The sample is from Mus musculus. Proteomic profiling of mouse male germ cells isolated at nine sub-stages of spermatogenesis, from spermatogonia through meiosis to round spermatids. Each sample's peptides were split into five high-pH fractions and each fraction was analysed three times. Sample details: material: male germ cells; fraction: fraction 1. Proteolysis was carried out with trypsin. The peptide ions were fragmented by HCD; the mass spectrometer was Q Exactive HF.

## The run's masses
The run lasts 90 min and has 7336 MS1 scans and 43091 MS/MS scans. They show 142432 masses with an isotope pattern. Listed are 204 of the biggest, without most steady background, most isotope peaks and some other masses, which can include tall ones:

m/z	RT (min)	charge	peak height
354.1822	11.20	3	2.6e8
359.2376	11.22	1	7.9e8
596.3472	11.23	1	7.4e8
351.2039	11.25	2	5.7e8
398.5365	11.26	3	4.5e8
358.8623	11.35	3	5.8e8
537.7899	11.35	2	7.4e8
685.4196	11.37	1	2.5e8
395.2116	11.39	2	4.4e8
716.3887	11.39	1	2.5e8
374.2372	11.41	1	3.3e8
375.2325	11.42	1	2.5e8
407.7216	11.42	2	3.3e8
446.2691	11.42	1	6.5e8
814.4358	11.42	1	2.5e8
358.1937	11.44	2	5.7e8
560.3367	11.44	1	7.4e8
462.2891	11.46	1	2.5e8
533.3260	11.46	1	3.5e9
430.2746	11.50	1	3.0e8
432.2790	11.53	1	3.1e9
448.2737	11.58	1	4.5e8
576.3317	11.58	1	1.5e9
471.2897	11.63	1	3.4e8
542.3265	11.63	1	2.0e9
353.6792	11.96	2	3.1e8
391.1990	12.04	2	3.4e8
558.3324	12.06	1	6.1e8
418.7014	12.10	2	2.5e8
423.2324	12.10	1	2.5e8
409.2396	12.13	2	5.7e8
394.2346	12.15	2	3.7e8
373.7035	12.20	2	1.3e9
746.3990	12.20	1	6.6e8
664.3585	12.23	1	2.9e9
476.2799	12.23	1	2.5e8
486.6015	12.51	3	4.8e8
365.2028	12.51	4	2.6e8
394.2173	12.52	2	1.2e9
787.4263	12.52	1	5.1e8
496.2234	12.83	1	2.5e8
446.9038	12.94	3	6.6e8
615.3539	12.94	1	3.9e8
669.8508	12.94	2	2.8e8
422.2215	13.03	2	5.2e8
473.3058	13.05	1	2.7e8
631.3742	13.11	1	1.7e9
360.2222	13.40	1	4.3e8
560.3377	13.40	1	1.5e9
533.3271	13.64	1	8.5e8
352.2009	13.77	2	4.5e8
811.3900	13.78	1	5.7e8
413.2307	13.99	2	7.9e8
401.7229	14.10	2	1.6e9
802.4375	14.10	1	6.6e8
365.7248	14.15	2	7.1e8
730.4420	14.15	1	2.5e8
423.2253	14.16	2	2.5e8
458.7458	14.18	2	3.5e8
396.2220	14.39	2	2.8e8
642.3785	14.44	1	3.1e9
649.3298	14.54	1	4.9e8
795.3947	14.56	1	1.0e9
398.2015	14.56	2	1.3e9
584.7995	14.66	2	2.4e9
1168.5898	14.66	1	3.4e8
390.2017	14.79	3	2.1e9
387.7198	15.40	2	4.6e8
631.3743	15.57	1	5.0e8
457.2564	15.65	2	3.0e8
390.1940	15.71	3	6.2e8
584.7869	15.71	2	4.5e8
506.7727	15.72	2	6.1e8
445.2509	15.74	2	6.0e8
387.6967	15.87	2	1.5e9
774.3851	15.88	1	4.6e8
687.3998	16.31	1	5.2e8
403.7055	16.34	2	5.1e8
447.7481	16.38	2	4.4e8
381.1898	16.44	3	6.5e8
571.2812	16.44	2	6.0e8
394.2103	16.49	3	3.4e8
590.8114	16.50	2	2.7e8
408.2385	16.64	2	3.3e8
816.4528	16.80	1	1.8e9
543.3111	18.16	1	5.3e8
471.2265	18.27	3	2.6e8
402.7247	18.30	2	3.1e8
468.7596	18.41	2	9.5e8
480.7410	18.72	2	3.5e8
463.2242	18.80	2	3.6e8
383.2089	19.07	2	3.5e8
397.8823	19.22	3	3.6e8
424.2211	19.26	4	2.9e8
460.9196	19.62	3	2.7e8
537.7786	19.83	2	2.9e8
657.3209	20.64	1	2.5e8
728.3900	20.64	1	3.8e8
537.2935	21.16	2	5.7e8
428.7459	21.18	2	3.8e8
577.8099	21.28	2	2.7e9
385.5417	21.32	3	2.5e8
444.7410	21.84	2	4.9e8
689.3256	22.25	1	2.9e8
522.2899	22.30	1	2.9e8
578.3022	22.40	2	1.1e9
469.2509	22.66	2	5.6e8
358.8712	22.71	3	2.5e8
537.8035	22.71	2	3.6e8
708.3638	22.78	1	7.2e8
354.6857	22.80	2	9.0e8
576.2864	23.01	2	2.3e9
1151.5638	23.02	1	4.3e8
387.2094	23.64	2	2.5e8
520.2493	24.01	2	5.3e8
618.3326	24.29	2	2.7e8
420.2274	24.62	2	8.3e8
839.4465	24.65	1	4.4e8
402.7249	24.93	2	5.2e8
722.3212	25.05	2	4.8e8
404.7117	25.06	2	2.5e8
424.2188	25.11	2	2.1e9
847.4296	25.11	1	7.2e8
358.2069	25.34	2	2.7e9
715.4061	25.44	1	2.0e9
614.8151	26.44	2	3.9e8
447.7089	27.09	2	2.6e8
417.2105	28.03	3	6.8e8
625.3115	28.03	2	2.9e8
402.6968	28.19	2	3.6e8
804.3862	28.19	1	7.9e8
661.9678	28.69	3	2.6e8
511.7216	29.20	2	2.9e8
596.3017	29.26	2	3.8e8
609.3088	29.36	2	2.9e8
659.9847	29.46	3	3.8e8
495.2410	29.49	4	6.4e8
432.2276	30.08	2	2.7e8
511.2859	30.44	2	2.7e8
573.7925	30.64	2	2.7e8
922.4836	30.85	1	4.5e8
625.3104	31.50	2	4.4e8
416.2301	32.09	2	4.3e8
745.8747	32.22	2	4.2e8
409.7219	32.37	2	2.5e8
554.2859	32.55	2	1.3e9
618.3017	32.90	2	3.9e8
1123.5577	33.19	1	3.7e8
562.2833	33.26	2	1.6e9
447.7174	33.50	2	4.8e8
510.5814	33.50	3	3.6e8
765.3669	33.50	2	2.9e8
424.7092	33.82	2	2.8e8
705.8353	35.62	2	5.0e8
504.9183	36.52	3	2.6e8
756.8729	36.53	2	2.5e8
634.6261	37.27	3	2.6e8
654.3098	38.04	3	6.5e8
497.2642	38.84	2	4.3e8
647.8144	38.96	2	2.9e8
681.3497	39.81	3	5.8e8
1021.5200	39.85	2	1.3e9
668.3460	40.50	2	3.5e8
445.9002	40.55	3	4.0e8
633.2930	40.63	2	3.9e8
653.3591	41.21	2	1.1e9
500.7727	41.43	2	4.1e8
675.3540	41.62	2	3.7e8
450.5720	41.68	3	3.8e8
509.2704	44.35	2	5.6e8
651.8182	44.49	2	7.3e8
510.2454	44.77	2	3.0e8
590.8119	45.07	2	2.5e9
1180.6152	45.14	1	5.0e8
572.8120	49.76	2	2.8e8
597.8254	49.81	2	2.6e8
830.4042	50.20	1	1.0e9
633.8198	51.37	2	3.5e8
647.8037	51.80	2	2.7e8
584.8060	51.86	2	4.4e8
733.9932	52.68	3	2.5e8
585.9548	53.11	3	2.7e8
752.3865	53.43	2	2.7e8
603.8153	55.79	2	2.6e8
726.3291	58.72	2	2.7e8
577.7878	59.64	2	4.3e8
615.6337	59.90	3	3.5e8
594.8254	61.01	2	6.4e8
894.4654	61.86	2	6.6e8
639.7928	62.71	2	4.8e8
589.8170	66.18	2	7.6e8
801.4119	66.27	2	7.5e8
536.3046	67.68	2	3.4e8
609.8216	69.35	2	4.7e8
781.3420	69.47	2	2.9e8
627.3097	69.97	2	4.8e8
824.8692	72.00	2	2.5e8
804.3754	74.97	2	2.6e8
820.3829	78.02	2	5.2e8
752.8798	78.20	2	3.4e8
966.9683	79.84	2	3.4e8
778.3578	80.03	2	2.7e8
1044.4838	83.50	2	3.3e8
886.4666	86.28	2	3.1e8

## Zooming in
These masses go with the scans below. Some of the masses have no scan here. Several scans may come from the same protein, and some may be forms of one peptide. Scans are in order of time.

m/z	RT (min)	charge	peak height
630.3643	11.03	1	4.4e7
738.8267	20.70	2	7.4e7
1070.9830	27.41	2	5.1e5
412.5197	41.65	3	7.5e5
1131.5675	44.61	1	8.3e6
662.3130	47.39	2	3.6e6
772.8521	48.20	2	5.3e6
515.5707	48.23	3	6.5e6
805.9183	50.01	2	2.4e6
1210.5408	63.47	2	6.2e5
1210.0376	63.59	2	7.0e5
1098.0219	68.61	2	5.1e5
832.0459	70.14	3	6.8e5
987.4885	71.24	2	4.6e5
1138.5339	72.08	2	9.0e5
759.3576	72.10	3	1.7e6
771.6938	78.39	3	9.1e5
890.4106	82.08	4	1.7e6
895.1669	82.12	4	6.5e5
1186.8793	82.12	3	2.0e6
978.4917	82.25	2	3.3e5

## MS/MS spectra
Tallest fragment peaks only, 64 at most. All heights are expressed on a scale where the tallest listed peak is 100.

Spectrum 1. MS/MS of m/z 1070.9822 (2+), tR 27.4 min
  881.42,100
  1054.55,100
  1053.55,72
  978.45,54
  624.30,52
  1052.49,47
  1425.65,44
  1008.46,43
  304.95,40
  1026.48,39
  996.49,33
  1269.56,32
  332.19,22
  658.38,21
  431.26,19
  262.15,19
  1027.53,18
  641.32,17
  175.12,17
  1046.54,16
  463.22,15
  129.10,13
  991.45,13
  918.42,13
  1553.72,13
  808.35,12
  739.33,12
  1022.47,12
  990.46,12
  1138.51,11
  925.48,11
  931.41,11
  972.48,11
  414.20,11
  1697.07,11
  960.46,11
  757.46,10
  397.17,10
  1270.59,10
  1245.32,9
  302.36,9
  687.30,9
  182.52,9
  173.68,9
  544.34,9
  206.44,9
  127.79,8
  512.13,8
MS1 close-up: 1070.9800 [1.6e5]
Sequence: GSQSVEGAGVMAGEPPSHSSGGR
Reliability: high
Annotated peaks:
881.42  y(9)
1425.65  y(15)
1269.56  y(13)
175.12  y(1)
463.22  y(5)
1553.72  y(17)
1138.51  y(12)

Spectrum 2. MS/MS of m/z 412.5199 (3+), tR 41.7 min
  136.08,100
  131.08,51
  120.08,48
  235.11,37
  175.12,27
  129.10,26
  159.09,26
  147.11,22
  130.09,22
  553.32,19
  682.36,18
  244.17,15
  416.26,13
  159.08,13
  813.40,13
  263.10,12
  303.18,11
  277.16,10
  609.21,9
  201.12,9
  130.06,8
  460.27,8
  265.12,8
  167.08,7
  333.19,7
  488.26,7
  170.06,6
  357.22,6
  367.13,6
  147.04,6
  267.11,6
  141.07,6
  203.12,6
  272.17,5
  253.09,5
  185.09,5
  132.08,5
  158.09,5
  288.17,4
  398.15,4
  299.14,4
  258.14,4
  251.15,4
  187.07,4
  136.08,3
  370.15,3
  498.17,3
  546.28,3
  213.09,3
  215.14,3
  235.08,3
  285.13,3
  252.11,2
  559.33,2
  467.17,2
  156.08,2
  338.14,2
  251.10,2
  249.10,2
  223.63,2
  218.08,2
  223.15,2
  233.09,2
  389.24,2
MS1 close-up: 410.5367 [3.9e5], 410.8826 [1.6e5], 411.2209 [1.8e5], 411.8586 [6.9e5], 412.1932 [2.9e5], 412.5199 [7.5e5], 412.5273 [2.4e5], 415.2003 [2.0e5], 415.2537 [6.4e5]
Sequence: YEMDHNIWK
Reliability: moderate
Annotated peaks:
136.08  imm Y
129.10  y(1)-H2O
159.09  imm W
147.11  y(1)
130.09  y(1)-NH3
265.12  a(2)
333.19  y(2)
367.13  internal-DHN
498.17  internal-MDHN

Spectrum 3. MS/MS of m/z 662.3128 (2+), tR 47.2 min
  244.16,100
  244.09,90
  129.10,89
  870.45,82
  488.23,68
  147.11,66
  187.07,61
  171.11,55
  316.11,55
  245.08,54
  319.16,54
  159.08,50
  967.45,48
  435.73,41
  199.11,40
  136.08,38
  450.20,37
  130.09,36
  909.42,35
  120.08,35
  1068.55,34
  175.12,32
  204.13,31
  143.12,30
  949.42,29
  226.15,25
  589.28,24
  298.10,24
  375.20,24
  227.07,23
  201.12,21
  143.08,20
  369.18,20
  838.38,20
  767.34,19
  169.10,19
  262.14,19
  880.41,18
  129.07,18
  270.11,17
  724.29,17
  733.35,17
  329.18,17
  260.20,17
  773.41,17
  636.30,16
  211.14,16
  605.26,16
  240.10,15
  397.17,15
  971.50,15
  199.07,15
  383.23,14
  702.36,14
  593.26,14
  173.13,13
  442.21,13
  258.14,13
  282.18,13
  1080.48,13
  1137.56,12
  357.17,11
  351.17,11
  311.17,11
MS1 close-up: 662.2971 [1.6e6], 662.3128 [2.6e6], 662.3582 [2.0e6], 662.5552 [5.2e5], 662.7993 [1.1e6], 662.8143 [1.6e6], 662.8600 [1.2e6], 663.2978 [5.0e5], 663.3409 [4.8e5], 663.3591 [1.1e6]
Sequence: DAGLSFKDDMPK
Reliability: very high
Annotated peaks:
244.16  y(2)
244.09  b(3)
129.10  y(1)-H2O
147.11  y(1)
187.07  b(2)
159.08  a(2)
967.45  y(8)
130.09  y(1)-NH3
120.08  imm F
949.42  b(9)
226.15  y(2)-H2O
375.20  y(3)
880.41  y(7)
733.35  y(6)
329.18  a(4)
605.26  y(5)
258.14  internal-GLS
1137.56  y(10)
357.17  b(4)
Probable co-eluting peptide: AALPTPALTPEDK, 2+, precursor 662.36. Ions: b(2) 143.08, y(2) 262.14, y(4) 488.23, y(5) 589.28, y(6) 702.36, y(8) 870.45, y(9) 971.50, y(10) 1068.55

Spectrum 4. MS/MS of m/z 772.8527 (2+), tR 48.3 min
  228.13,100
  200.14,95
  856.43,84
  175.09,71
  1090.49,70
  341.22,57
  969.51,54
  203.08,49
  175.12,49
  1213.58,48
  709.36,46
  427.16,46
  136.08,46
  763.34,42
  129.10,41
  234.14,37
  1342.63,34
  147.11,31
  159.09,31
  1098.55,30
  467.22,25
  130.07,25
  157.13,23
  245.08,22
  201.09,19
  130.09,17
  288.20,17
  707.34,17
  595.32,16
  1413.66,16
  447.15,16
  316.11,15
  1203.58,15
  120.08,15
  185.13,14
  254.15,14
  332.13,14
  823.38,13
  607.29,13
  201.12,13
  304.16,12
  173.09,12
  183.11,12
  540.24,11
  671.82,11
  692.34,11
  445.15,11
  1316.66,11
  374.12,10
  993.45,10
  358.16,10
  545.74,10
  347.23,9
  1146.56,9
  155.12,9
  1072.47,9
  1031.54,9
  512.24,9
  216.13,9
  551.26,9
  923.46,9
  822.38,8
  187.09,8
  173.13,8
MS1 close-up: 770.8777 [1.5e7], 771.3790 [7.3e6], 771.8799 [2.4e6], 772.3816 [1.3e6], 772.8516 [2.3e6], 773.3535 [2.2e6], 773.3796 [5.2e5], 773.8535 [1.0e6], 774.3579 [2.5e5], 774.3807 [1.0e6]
Sequence: MAEDELFNKYER
Reliability: very high
Annotated peaks:
856.43  y(6)
175.09  a(2)
969.51  y(7)
203.08  b(2)
175.12  y(1)
1213.58  y(9)
709.36  y(5)
136.08  imm Y
1342.63  y(10)
1098.55  y(8)
467.22  y(3)
245.08  internal-ED
201.09  internal-AE
707.34  y(11)²⁺
595.32  y(4)
1413.66  y(11)
447.15  b(4)
316.11  internal-AED
120.08  imm F
332.13  b(3)
607.29  y(9)²⁺
304.16  y(2)
173.09  internal-AE-CO
671.82  y(10)²⁺
692.34  y(5)-NH3
445.15  internal-AEDE
374.12  internal-EDE
358.16  internal-DEL

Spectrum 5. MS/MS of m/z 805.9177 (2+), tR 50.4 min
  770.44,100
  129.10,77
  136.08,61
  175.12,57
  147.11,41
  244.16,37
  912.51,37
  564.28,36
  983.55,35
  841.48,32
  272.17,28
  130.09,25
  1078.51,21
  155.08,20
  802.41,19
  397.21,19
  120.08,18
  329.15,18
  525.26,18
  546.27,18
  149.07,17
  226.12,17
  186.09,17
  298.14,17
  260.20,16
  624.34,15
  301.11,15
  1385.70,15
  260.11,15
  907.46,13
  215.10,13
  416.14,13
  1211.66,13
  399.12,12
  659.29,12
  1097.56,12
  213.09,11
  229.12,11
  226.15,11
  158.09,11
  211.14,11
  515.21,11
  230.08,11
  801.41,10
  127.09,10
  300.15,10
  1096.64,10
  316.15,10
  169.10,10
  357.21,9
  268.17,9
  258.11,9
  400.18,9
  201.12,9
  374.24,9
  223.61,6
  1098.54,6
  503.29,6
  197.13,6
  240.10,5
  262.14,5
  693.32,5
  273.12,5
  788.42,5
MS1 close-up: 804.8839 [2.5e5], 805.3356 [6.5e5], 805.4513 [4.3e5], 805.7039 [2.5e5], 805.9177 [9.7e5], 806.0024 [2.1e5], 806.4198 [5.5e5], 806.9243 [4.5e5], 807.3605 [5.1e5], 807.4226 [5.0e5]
Sequence: VDNADLAAAPGLEQVK
Reliability: very high
Annotated peaks:
770.44  y(7)
129.10  y(1)-H2O
147.11  y(1)
912.51  y(9)
983.55  y(10)
841.48  y(8)
130.09  y(1)-NH3
397.21  internal-PGLE
329.15  b(3)
525.26  internal-PGLEQ
226.12  internal-APG
624.34  internal-PGLEQV
301.11  internal-DNA
215.10  b(2)
416.14  internal-DNAD
1211.66  y(12)
515.21  b(5)
300.15  internal-ADL
1096.64  y(11)
357.21  y(3)-NH3
268.17  internal-PGL
400.18  b(4)
374.24  y(3)
503.29  y(4)

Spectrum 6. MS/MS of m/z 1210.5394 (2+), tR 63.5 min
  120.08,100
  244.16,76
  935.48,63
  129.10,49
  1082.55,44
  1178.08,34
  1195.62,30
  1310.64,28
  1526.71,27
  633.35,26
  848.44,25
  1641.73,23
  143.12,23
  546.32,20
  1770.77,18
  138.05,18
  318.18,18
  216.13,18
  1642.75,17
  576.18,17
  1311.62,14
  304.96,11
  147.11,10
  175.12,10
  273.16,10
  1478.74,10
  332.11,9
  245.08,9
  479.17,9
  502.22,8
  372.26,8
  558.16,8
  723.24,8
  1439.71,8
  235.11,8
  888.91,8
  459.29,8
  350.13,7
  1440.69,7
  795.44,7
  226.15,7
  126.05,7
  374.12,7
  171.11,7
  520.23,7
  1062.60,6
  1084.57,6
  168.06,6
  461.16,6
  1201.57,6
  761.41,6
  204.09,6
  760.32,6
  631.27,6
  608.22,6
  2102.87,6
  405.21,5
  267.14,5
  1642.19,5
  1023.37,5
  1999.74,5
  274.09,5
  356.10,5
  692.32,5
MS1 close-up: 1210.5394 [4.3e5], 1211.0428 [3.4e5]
Sequence: GLFSDEEDSEDLFSSQSSSKPK selected as M+1
Reliability: very high
Annotated peaks:
120.08  imm F
244.16  y(2)
935.48  y(9)
129.10  y(1)-H2O
1082.55  y(10)
1195.62  y(11)
1310.64  y(12)
1526.71  y(14)
633.35  y(6)
848.44  y(8)
1641.73  y(15)
143.12  a(2)
546.32  y(5)
1770.77  y(16)
318.18  b(3)
216.13  internal-SK
147.11  y(1)
245.08  internal-DE
479.17  internal-FSDE
502.22  b(5)-H2O
372.26  y(3)
1439.71  y(13)
235.11  internal-FS
459.29  y(4)
350.13  internal-FSD
226.15  y(2)-H2O
374.12  internal-DEE
171.11  b(2)
520.23  b(5)
761.41  y(7)
760.32  b(7)-H2O
631.27  b(6)-H2O
405.21  b(4)

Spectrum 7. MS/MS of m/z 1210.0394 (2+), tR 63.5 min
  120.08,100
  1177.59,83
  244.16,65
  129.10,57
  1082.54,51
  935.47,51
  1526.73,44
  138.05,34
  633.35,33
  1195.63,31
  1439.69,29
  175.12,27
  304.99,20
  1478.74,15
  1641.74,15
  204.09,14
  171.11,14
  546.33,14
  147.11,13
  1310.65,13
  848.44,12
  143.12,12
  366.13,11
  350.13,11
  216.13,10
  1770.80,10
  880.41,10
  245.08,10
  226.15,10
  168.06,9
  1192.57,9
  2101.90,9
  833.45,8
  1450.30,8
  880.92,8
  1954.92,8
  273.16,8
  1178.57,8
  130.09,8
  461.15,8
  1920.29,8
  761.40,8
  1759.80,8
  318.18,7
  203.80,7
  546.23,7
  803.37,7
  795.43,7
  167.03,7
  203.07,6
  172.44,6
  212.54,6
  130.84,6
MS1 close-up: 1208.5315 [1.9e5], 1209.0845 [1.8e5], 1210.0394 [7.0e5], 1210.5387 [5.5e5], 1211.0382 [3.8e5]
Sequence: GLFSDEEDSEDLFSSQSSSKPK
Reliability: very high
Annotated peaks:
120.08  imm F
244.16  y(2)
129.10  y(1)-H2O
1082.54  y(10)
935.47  y(9)
1526.73  y(14)
633.35  y(6)
1195.63  y(11)
1439.69  y(13)
1641.74  y(15)
171.11  b(2)
546.33  y(5)
147.11  y(1)
1310.65  y(12)
848.44  y(8)
143.12  a(2)
350.13  internal-FSD
216.13  internal-SK
1770.80  y(16)
245.08  internal-DE
226.15  y(2)-H2O
2101.90  y(19)
130.09  y(1)-NH3
461.15  internal-SDEE
761.40  y(7)
318.18  b(3)
203.07  internal-SD

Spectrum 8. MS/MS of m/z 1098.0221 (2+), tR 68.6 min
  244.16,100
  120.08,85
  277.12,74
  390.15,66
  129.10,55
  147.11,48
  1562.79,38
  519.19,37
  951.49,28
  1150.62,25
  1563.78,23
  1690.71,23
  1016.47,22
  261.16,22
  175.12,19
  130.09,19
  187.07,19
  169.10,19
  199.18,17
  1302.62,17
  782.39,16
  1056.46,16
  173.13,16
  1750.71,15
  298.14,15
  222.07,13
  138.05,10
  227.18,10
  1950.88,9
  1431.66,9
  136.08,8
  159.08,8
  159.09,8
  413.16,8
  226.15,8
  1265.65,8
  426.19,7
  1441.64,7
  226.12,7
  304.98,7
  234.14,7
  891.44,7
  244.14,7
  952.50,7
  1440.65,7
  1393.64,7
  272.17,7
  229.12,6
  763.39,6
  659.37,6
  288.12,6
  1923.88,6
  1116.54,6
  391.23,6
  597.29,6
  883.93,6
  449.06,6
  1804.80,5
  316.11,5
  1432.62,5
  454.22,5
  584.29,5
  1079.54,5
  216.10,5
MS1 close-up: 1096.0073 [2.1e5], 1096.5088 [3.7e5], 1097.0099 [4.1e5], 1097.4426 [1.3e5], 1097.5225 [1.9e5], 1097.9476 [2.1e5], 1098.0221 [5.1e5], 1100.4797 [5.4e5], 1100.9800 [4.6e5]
Sequence: SRPQTGNEADLFDSGDIFPK selected as M+1
Reliability: high
Annotated peaks:
244.16  y(2)
120.08  imm F
129.10  y(1)-H2O
147.11  y(1)
1690.71  b(16)
130.09  y(1)-NH3
1056.46  b(10)
1950.88  b(18)
1431.66  b(13)
226.15  y(2)-H2O
244.14  b(2)
763.39  y(7)
391.23  y(3)
316.11  internal-EAD

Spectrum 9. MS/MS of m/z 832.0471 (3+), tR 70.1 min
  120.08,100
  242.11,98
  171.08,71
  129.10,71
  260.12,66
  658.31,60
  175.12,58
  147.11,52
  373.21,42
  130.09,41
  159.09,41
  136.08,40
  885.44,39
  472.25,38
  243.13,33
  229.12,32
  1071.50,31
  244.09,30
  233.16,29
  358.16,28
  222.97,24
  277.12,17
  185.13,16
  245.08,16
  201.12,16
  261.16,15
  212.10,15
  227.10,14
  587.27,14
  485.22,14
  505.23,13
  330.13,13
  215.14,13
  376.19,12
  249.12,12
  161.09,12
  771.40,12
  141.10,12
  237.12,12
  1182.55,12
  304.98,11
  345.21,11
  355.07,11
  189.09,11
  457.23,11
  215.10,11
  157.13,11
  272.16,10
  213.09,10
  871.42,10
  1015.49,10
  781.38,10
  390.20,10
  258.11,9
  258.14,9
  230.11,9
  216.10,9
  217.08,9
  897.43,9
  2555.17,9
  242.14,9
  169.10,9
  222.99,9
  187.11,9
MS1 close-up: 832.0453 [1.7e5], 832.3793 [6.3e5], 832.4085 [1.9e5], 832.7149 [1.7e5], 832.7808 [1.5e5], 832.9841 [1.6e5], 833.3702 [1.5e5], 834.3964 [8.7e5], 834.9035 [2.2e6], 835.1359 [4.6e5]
Sequence: TSALLFSSDEEDQWNIADSHTK
Reliability: high
Annotated peaks:
120.08  imm F
242.11  b(3)-H2O
171.08  b(2)-H2O
129.10  y(1)-H2O
260.12  b(3)
658.31  y(6)
147.11  y(1)
373.21  b(4)
130.09  y(1)-NH3
159.09  imm W
885.44  y(8)
472.25  y(4)
244.09  internal-DQ
233.16  internal-LF-CO
185.13  internal-AL
245.08  internal-DE
261.16  internal-LF
587.27  y(5)
161.09  a(2)
771.40  y(7)
1182.55  y(10)-NH3
345.21  a(4)
189.09  b(2)
157.13  internal-AL-CO
272.16  internal-SAL
216.10  internal-DQ-CO
217.08  internal-DE-CO

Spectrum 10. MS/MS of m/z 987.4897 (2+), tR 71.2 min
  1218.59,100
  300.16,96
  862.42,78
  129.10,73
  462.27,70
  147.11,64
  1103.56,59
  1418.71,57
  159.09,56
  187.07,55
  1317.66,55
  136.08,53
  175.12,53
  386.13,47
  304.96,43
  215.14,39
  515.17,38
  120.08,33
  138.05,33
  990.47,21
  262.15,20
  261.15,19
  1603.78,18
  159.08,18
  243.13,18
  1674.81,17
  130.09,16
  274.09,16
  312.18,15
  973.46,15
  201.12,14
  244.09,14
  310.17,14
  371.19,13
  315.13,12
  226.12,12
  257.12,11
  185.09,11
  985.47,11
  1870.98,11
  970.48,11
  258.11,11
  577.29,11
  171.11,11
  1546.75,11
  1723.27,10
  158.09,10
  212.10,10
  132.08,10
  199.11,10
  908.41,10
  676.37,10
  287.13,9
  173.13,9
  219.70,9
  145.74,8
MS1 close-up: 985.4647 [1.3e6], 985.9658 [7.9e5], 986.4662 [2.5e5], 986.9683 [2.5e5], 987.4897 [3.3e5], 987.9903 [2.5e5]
Sequence: DALAGQTVDLQGEVDSLSR
Reliability: very high
Annotated peaks:
1218.59  y(11)
300.16  b(3)
862.42  y(8)
462.27  y(4)
1103.56  y(10)
1418.71  y(13)
187.07  b(2)
1317.66  y(12)
175.12  y(1)
990.47  y(9)
262.15  y(2)
1603.78  y(15)
159.08  a(2)
1674.81  y(16)
973.46  y(9)-NH3
201.12  internal-TV
371.19  b(4)
315.13  internal-QGE
257.12  internal-AGQ
577.29  y(5)
1546.75  y(14)
158.09  y(1)-NH3
676.37  y(6)
287.13  internal-GQT
173.13  internal-TV-CO

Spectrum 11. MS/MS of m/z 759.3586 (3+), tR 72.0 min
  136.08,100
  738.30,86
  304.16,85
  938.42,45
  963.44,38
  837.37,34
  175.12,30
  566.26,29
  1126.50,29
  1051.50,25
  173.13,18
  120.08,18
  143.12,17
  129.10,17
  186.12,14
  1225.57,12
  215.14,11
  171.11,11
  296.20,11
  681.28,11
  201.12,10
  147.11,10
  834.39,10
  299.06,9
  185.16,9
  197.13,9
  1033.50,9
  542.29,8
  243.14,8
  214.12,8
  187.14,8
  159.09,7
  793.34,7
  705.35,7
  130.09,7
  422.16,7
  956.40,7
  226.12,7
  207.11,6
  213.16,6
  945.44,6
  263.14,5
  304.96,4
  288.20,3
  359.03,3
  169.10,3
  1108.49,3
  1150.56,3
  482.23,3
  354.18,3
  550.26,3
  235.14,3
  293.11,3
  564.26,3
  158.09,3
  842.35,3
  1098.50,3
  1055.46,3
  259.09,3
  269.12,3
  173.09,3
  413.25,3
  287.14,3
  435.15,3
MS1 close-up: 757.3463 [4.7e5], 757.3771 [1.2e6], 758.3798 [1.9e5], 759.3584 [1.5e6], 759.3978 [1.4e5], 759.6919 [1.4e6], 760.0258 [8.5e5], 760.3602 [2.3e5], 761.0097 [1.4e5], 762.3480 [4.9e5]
Sequence: AVNKEYEEYVLTVGDFDER
Reliability: very high
Annotated peaks:
136.08  imm Y
738.30  y(6)
304.16  y(2)
938.42  y(8)
963.44  b(8)
837.37  y(7)
175.12  y(1)
566.26  y(4)
1126.50  b(9)
1051.50  y(9)
173.13  internal-TV-CO
120.08  imm F
143.12  a(2)
186.12  internal-VN-CO
1225.57  b(10)
215.14  internal-LT
171.11  b(2)
681.28  y(5)
201.12  internal-TV
834.39  b(7)
185.16  internal-VL-CO
197.13  internal-LT-H2O
1033.50  y(9)-H2O
542.29  b(5)
243.14  internal-NK
214.12  internal-VN
187.14  internal-LT-CO
705.35  b(6)
422.16  internal-EYE
213.16  internal-VL
945.44  b(8)-H2O
263.14  b(5)-NH3²⁺
1108.49  b(9)-H2O
1150.56  y(10)
482.23  b(8)²⁺
293.11  internal-EY
158.09  y(1)-NH3
1098.50  a(9)
259.09  internal-EE
413.25  b(4)
287.14  y(2)-NH3
435.15  internal-GDFD

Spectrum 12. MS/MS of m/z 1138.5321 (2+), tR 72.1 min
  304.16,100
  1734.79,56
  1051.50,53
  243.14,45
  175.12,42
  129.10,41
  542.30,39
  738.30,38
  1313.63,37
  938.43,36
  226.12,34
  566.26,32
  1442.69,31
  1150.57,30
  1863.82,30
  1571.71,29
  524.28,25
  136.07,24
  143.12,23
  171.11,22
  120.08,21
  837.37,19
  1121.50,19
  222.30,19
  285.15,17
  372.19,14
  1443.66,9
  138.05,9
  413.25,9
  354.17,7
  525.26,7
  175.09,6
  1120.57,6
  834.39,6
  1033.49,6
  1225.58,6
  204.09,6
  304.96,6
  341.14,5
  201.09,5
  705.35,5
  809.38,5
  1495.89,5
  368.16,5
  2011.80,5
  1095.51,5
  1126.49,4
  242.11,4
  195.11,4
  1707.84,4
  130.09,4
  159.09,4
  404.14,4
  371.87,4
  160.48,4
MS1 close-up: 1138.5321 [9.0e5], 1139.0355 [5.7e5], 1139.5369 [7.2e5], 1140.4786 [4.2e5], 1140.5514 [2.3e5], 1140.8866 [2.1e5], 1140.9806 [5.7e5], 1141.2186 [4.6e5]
The same neutral mass as scan 11, at another charge and at about the same time. Recurring here: scan 11's y(1), y(2), y(4), y(6), y(7), y(8), y(9) and y(10).
Sequence: AVNKEYEEYVLTVGDFDER
Reliability: very high
Annotated peaks:
304.16  y(2)
1734.79  y(14)
1051.50  y(9)
243.14  internal-NK
175.12  y(1)
542.30  b(5)
738.30  y(6)
1313.63  y(11)
938.43  y(8)
566.26  y(4)
1442.69  y(12)
1150.57  y(10)
1863.82  y(15)
1571.71  y(13)
524.28  b(5)-H2O
136.07  imm Y
143.12  a(2)
171.11  b(2)
120.08  imm F
837.37  y(7)
285.15  b(3)
372.19  internal-NKE
413.25  b(4)
354.17  internal-NKE-H2O
525.26  b(5)-NH3
834.39  b(7)
1033.49  y(9)-H2O
1225.58  b(10)
705.35  b(6)
1126.49  b(9)

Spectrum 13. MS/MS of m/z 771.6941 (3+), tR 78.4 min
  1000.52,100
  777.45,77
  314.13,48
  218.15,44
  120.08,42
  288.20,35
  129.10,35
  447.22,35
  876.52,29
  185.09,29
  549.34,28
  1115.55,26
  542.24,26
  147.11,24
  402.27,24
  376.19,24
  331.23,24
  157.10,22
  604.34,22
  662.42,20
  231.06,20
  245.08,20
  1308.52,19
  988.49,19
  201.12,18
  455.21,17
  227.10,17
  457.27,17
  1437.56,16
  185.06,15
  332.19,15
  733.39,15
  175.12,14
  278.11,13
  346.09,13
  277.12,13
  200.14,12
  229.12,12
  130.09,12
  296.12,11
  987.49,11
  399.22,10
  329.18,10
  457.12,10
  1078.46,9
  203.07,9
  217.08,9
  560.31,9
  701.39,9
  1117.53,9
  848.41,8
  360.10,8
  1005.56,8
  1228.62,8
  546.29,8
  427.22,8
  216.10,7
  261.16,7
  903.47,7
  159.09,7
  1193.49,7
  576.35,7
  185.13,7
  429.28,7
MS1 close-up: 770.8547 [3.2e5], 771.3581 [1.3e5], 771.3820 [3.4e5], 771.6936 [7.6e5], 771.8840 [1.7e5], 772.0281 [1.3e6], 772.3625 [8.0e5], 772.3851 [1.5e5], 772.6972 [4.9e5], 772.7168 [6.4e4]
Sequence: KTNLFEDDDDDEVDLFAIAK
Reliability: very high
Annotated peaks:
777.45  y(7)
218.15  y(2)
120.08  imm F
129.10  y(1)-H2O
447.22  internal-DLFA
876.52  y(8)
549.34  y(5)
147.11  y(1)
402.27  y(4)
376.19  internal-DLF
331.23  y(3)
604.34  b(5)
662.42  y(6)
1308.52  b(11)
201.12  y(2)-NH3
457.27  b(4)
1437.56  b(12)
332.19  internal-LFA
733.39  b(6)
346.09  internal-DDD
200.14  y(2)-H2O
130.09  y(1)-NH3
329.18  internal-TNL
1078.46  b(9)
848.41  b(7)
360.10  internal-EDD
1005.56  y(9)
1193.49  b(10)
576.35  a(5)
429.28  a(4)
Probable co-eluting peptide: SPELDPMAALNDIR, 2+, precursor 771.38. Ions: y(1) 175.12, b(2) 185.09, y(2) 288.20, b(3) 314.13, b(4) 427.22, b(5) 542.24, y(6) 701.39, y(8) 903.47, y(9) 1000.52, y(10) 1115.55, y(11) 1228.62

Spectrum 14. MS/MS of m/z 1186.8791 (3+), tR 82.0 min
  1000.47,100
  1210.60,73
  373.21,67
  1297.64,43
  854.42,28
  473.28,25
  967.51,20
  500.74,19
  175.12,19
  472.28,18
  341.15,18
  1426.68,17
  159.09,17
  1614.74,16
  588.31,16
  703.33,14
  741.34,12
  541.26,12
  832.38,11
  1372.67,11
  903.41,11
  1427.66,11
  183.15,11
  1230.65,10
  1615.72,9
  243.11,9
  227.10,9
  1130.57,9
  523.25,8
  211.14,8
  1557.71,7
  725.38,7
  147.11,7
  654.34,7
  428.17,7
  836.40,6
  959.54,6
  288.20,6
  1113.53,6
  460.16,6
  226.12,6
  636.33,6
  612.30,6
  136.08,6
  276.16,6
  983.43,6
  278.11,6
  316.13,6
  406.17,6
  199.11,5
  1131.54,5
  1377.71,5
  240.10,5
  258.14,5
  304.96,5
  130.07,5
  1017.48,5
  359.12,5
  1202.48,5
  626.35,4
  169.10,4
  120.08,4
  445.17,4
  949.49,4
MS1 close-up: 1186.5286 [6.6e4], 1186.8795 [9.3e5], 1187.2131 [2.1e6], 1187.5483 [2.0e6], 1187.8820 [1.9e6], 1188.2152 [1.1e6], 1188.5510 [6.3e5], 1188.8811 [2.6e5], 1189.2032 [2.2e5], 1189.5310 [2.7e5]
Sequence: IPQDSIAEIYNQWEEQGMESPLPAEDDNAIR
Reliability: very high
Annotated peaks:
1000.47  y(9)
1210.60  y(11)
1297.64  y(12)
854.42  b(8)
473.28  y(4)
967.51  b(9)
500.74  y(9)²⁺
175.12  y(1)
341.15  internal-PQD
1426.68  y(13)
159.09  imm W
1614.74  y(15)
588.31  y(5)
703.33  y(6)
541.26  b(5)
832.38  y(7)
1372.67  b(12)
903.41  y(8)
183.15  a(2)
243.11  internal-NQ
1130.57  b(10)
523.25  b(5)-H2O
211.14  b(2)
1557.71  y(14)
725.38  b(7)
654.34  b(6)
288.20  y(2)
226.12  internal-PQ
636.33  b(6)-H2O
612.30  internal-PQDSIA
136.08  imm Y
983.43  y(9)-NH3
278.11  internal-YN
316.13  internal-WE
406.17  internal-YNQ
626.35  a(6)
169.10  internal-PA
445.17  internal-WEE
949.49  b(9)-H2O

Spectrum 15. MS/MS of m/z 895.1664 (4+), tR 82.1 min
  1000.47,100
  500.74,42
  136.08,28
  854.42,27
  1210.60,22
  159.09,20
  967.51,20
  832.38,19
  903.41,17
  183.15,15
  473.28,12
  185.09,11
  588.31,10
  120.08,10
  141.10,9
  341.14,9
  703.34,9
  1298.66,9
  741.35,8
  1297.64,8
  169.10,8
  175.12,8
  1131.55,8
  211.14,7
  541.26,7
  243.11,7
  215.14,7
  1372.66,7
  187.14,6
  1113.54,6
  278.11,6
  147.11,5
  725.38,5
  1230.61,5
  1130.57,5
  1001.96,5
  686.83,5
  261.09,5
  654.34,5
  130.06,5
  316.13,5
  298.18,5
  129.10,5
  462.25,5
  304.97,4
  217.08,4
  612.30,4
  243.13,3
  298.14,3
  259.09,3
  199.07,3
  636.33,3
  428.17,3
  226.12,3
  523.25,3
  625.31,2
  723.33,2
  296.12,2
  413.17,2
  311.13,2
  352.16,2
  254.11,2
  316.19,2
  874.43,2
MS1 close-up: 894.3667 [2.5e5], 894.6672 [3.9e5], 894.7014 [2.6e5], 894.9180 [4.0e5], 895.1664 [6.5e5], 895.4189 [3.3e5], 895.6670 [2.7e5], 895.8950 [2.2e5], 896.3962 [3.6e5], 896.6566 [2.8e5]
Sequence: IPQDSIAEIYNQWEEQGM(ox)ESPLPAEDDNAIR selected as M+3
Reliability: high
Annotated peaks:
1000.47  y(9)
500.74  y(9)²⁺
136.08  imm Y
854.42  b(8)
1210.60  y(11)
159.09  imm W
967.51  b(9)
832.38  y(7)
903.41  y(8)
183.15  a(2)
473.28  y(4)
185.09  internal-SP
588.31  y(5)
141.10  internal-PA-CO
341.14  internal-PQD
703.34  y(6)
1297.64  y(12)
169.10  internal-PA
175.12  y(1)
211.14  b(2)
541.26  b(5)
243.11  internal-NQ
215.14  internal-EI-CO
1372.66  b(12)
1113.54  y(10)
278.11  internal-YN
725.38  b(7)
1130.57  b(10)
654.34  b(6)
316.13  internal-WE
298.18  internal-SPL
217.08  internal-ES
612.30  internal-PQDSIA
243.13  internal-EI
298.14  internal-PAE
259.09  internal-EE
199.07  internal-ES-H2O
636.33  b(6)-H2O
226.12  internal-PQ
523.25  b(5)-H2O

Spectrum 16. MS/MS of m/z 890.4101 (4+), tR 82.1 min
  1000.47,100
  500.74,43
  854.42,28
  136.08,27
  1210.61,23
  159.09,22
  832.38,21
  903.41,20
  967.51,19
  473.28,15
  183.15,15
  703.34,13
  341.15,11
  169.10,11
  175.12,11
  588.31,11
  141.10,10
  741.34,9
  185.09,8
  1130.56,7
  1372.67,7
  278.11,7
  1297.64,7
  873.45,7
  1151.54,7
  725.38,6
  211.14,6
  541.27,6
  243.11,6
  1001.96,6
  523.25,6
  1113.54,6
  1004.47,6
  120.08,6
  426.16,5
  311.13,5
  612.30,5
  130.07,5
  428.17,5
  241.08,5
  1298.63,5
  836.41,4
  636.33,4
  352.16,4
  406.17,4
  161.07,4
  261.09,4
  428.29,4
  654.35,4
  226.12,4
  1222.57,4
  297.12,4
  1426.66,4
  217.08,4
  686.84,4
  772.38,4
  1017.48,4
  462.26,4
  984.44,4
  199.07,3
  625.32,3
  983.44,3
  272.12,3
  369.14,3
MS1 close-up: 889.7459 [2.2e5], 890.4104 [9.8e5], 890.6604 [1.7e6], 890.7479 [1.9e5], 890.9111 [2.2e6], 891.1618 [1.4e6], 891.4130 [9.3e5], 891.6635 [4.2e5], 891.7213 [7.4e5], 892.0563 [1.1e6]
Same neutral mass as scan 14, at another charge and at about the same time. Shared peaks include that scan's y(6), y(7), y(8), y(9), y(9)²⁺, y(11), y(12) and y(13).
Sequence: IPQDSIAEIYNQWEEQGMESPLPAEDDNAIR
Reliability: very high
Annotated peaks:
1000.47  y(9)
500.74  y(9)²⁺
854.42  b(8)
136.08  imm Y
1210.61  y(11)
159.09  imm W
832.38  y(7)
903.41  y(8)
967.51  b(9)
473.28  y(4)
183.15  a(2)
703.34  y(6)
341.15  internal-PQD
169.10  internal-PA
175.12  y(1)
588.31  y(5)
141.10  internal-PA-CO
185.09  internal-SP
1130.56  b(10)
1372.67  b(12)
278.11  internal-YN
1297.64  y(12)
725.38  b(7)
211.14  b(2)
243.11  internal-NQ
523.25  b(5)-H2O
1113.54  y(10)
612.30  internal-PQDSIA
836.41  b(8)-H2O
636.33  b(6)-H2O
406.17  internal-YNQ
261.09  internal-ME
654.35  b(6)
226.12  internal-PQ
1426.66  y(13)
217.08  internal-ES
984.44  y(9)-NH3 M+1
199.07  internal-ES-H2O
983.44  y(9)-NH3

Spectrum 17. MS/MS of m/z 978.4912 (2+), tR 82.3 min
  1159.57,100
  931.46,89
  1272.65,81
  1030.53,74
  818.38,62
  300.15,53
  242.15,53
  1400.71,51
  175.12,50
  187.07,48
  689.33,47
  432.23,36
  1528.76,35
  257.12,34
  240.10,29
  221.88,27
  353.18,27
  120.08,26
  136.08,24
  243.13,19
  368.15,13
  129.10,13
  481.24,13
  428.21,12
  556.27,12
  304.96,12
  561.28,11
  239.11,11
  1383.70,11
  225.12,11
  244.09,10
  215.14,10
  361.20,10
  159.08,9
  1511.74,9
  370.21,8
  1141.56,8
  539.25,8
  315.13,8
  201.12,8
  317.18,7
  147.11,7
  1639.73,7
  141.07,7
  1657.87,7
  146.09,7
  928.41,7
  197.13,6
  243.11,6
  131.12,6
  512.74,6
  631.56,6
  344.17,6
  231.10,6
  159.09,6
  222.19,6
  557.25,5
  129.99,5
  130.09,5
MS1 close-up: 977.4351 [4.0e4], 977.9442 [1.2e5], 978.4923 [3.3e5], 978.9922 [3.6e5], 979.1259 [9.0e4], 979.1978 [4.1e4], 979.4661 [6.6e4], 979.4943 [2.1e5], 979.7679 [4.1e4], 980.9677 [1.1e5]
Sequence: GELQQQLEVLEQEAWR
Reliability: very high
Annotated peaks:
1159.57  y(9)
931.46  y(7)
1272.65  y(10)
1030.53  y(8)
818.38  y(6)
300.15  b(3)
242.15  internal-LQ
1400.71  y(11)
175.12  y(1)
187.07  b(2)
689.33  y(5)
432.23  y(3)
1528.76  y(12)
257.12  internal-QQ
243.13  internal-EL
428.21  b(4)
556.27  b(5)
561.28  y(4)
1383.70  y(11)-NH3
225.12  internal-EL-H2O
215.14  internal-EL-CO
361.20  y(2)
159.08  a(2)
1511.74  y(12)-NH3
370.21  internal-LQQ
1141.56  y(9)-H2O
344.17  y(2)-NH3
159.09  imm W

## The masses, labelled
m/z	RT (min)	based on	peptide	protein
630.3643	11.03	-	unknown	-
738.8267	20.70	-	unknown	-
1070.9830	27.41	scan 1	GSQSVEGAGVMAGEPPSHSSGGR	Washc2
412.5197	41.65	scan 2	YEMDHNIWK (uncertain)	Nup107, if the peptide is right
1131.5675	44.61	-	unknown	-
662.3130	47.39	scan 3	DAGLSFKDDMPK	Rbm22
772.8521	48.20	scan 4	MAEDELFNKYER	Nup107
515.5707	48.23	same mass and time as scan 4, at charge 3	MAEDELFNKYER	Nup107
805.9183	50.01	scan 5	VDNADLAAAPGLEQVK	Custos
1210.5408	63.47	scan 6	GLFSDEEDSEDLFSSQSSSKPK selected as M+1	Washc2
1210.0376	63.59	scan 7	GLFSDEEDSEDLFSSQSSSKPK	Washc2
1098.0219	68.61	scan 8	SRPQTGNEADLFDSGDIFPK selected as M+1	Washc2
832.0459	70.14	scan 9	TSALLFSSDEEDQWNIADSHTK	Washc2
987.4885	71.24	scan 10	DALAGQTVDLQGEVDSLSR	Cep250
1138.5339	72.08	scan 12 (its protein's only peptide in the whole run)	AVNKEYEEYVLTVGDFDER	Rbl1 (rests on one peptide)
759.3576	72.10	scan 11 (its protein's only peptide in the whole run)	AVNKEYEEYVLTVGDFDER	Rbl1 (rests on one peptide)
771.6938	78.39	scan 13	KTNLFEDDDDDEVDLFAIAK	Washc2
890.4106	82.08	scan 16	IPQDSIAEIYNQWEEQGMESPLPAEDDNAIR	Nup107
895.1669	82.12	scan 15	IPQDSIAEIYNQWEEQGM(ox)ESPLPAEDDNAIR selected as M+3	Nup107
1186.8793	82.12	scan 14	IPQDSIAEIYNQWEEQGMESPLPAEDDNAIR	Nup107
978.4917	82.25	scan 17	GELQQQLEVLEQEAWR	Cep250

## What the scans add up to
- Scans 1, 6, 7, 8, 9 and 13: 5 peptides of WASH complex subunit 2 (Washc2, Q6PGL7). These scans cover residues 530-551, 607-628, 655-674, 1114-1133 and 1136-1158 of its 1334 residues.
- Scans 4, 14, 15 and 16: 2 peptides of Nuclear pore complex protein Nup107 (Nup107, Q8BH74). These scans cover residues 415-426 and 716-746 of its 926 residues. Scan 2 may belong here too.
- Scans 10 and 17: 2 peptides of Centrosomal protein 250 (Cep250, A3KGJ7). These scans cover residues 467-485 and 495-510 of its 2435 residues.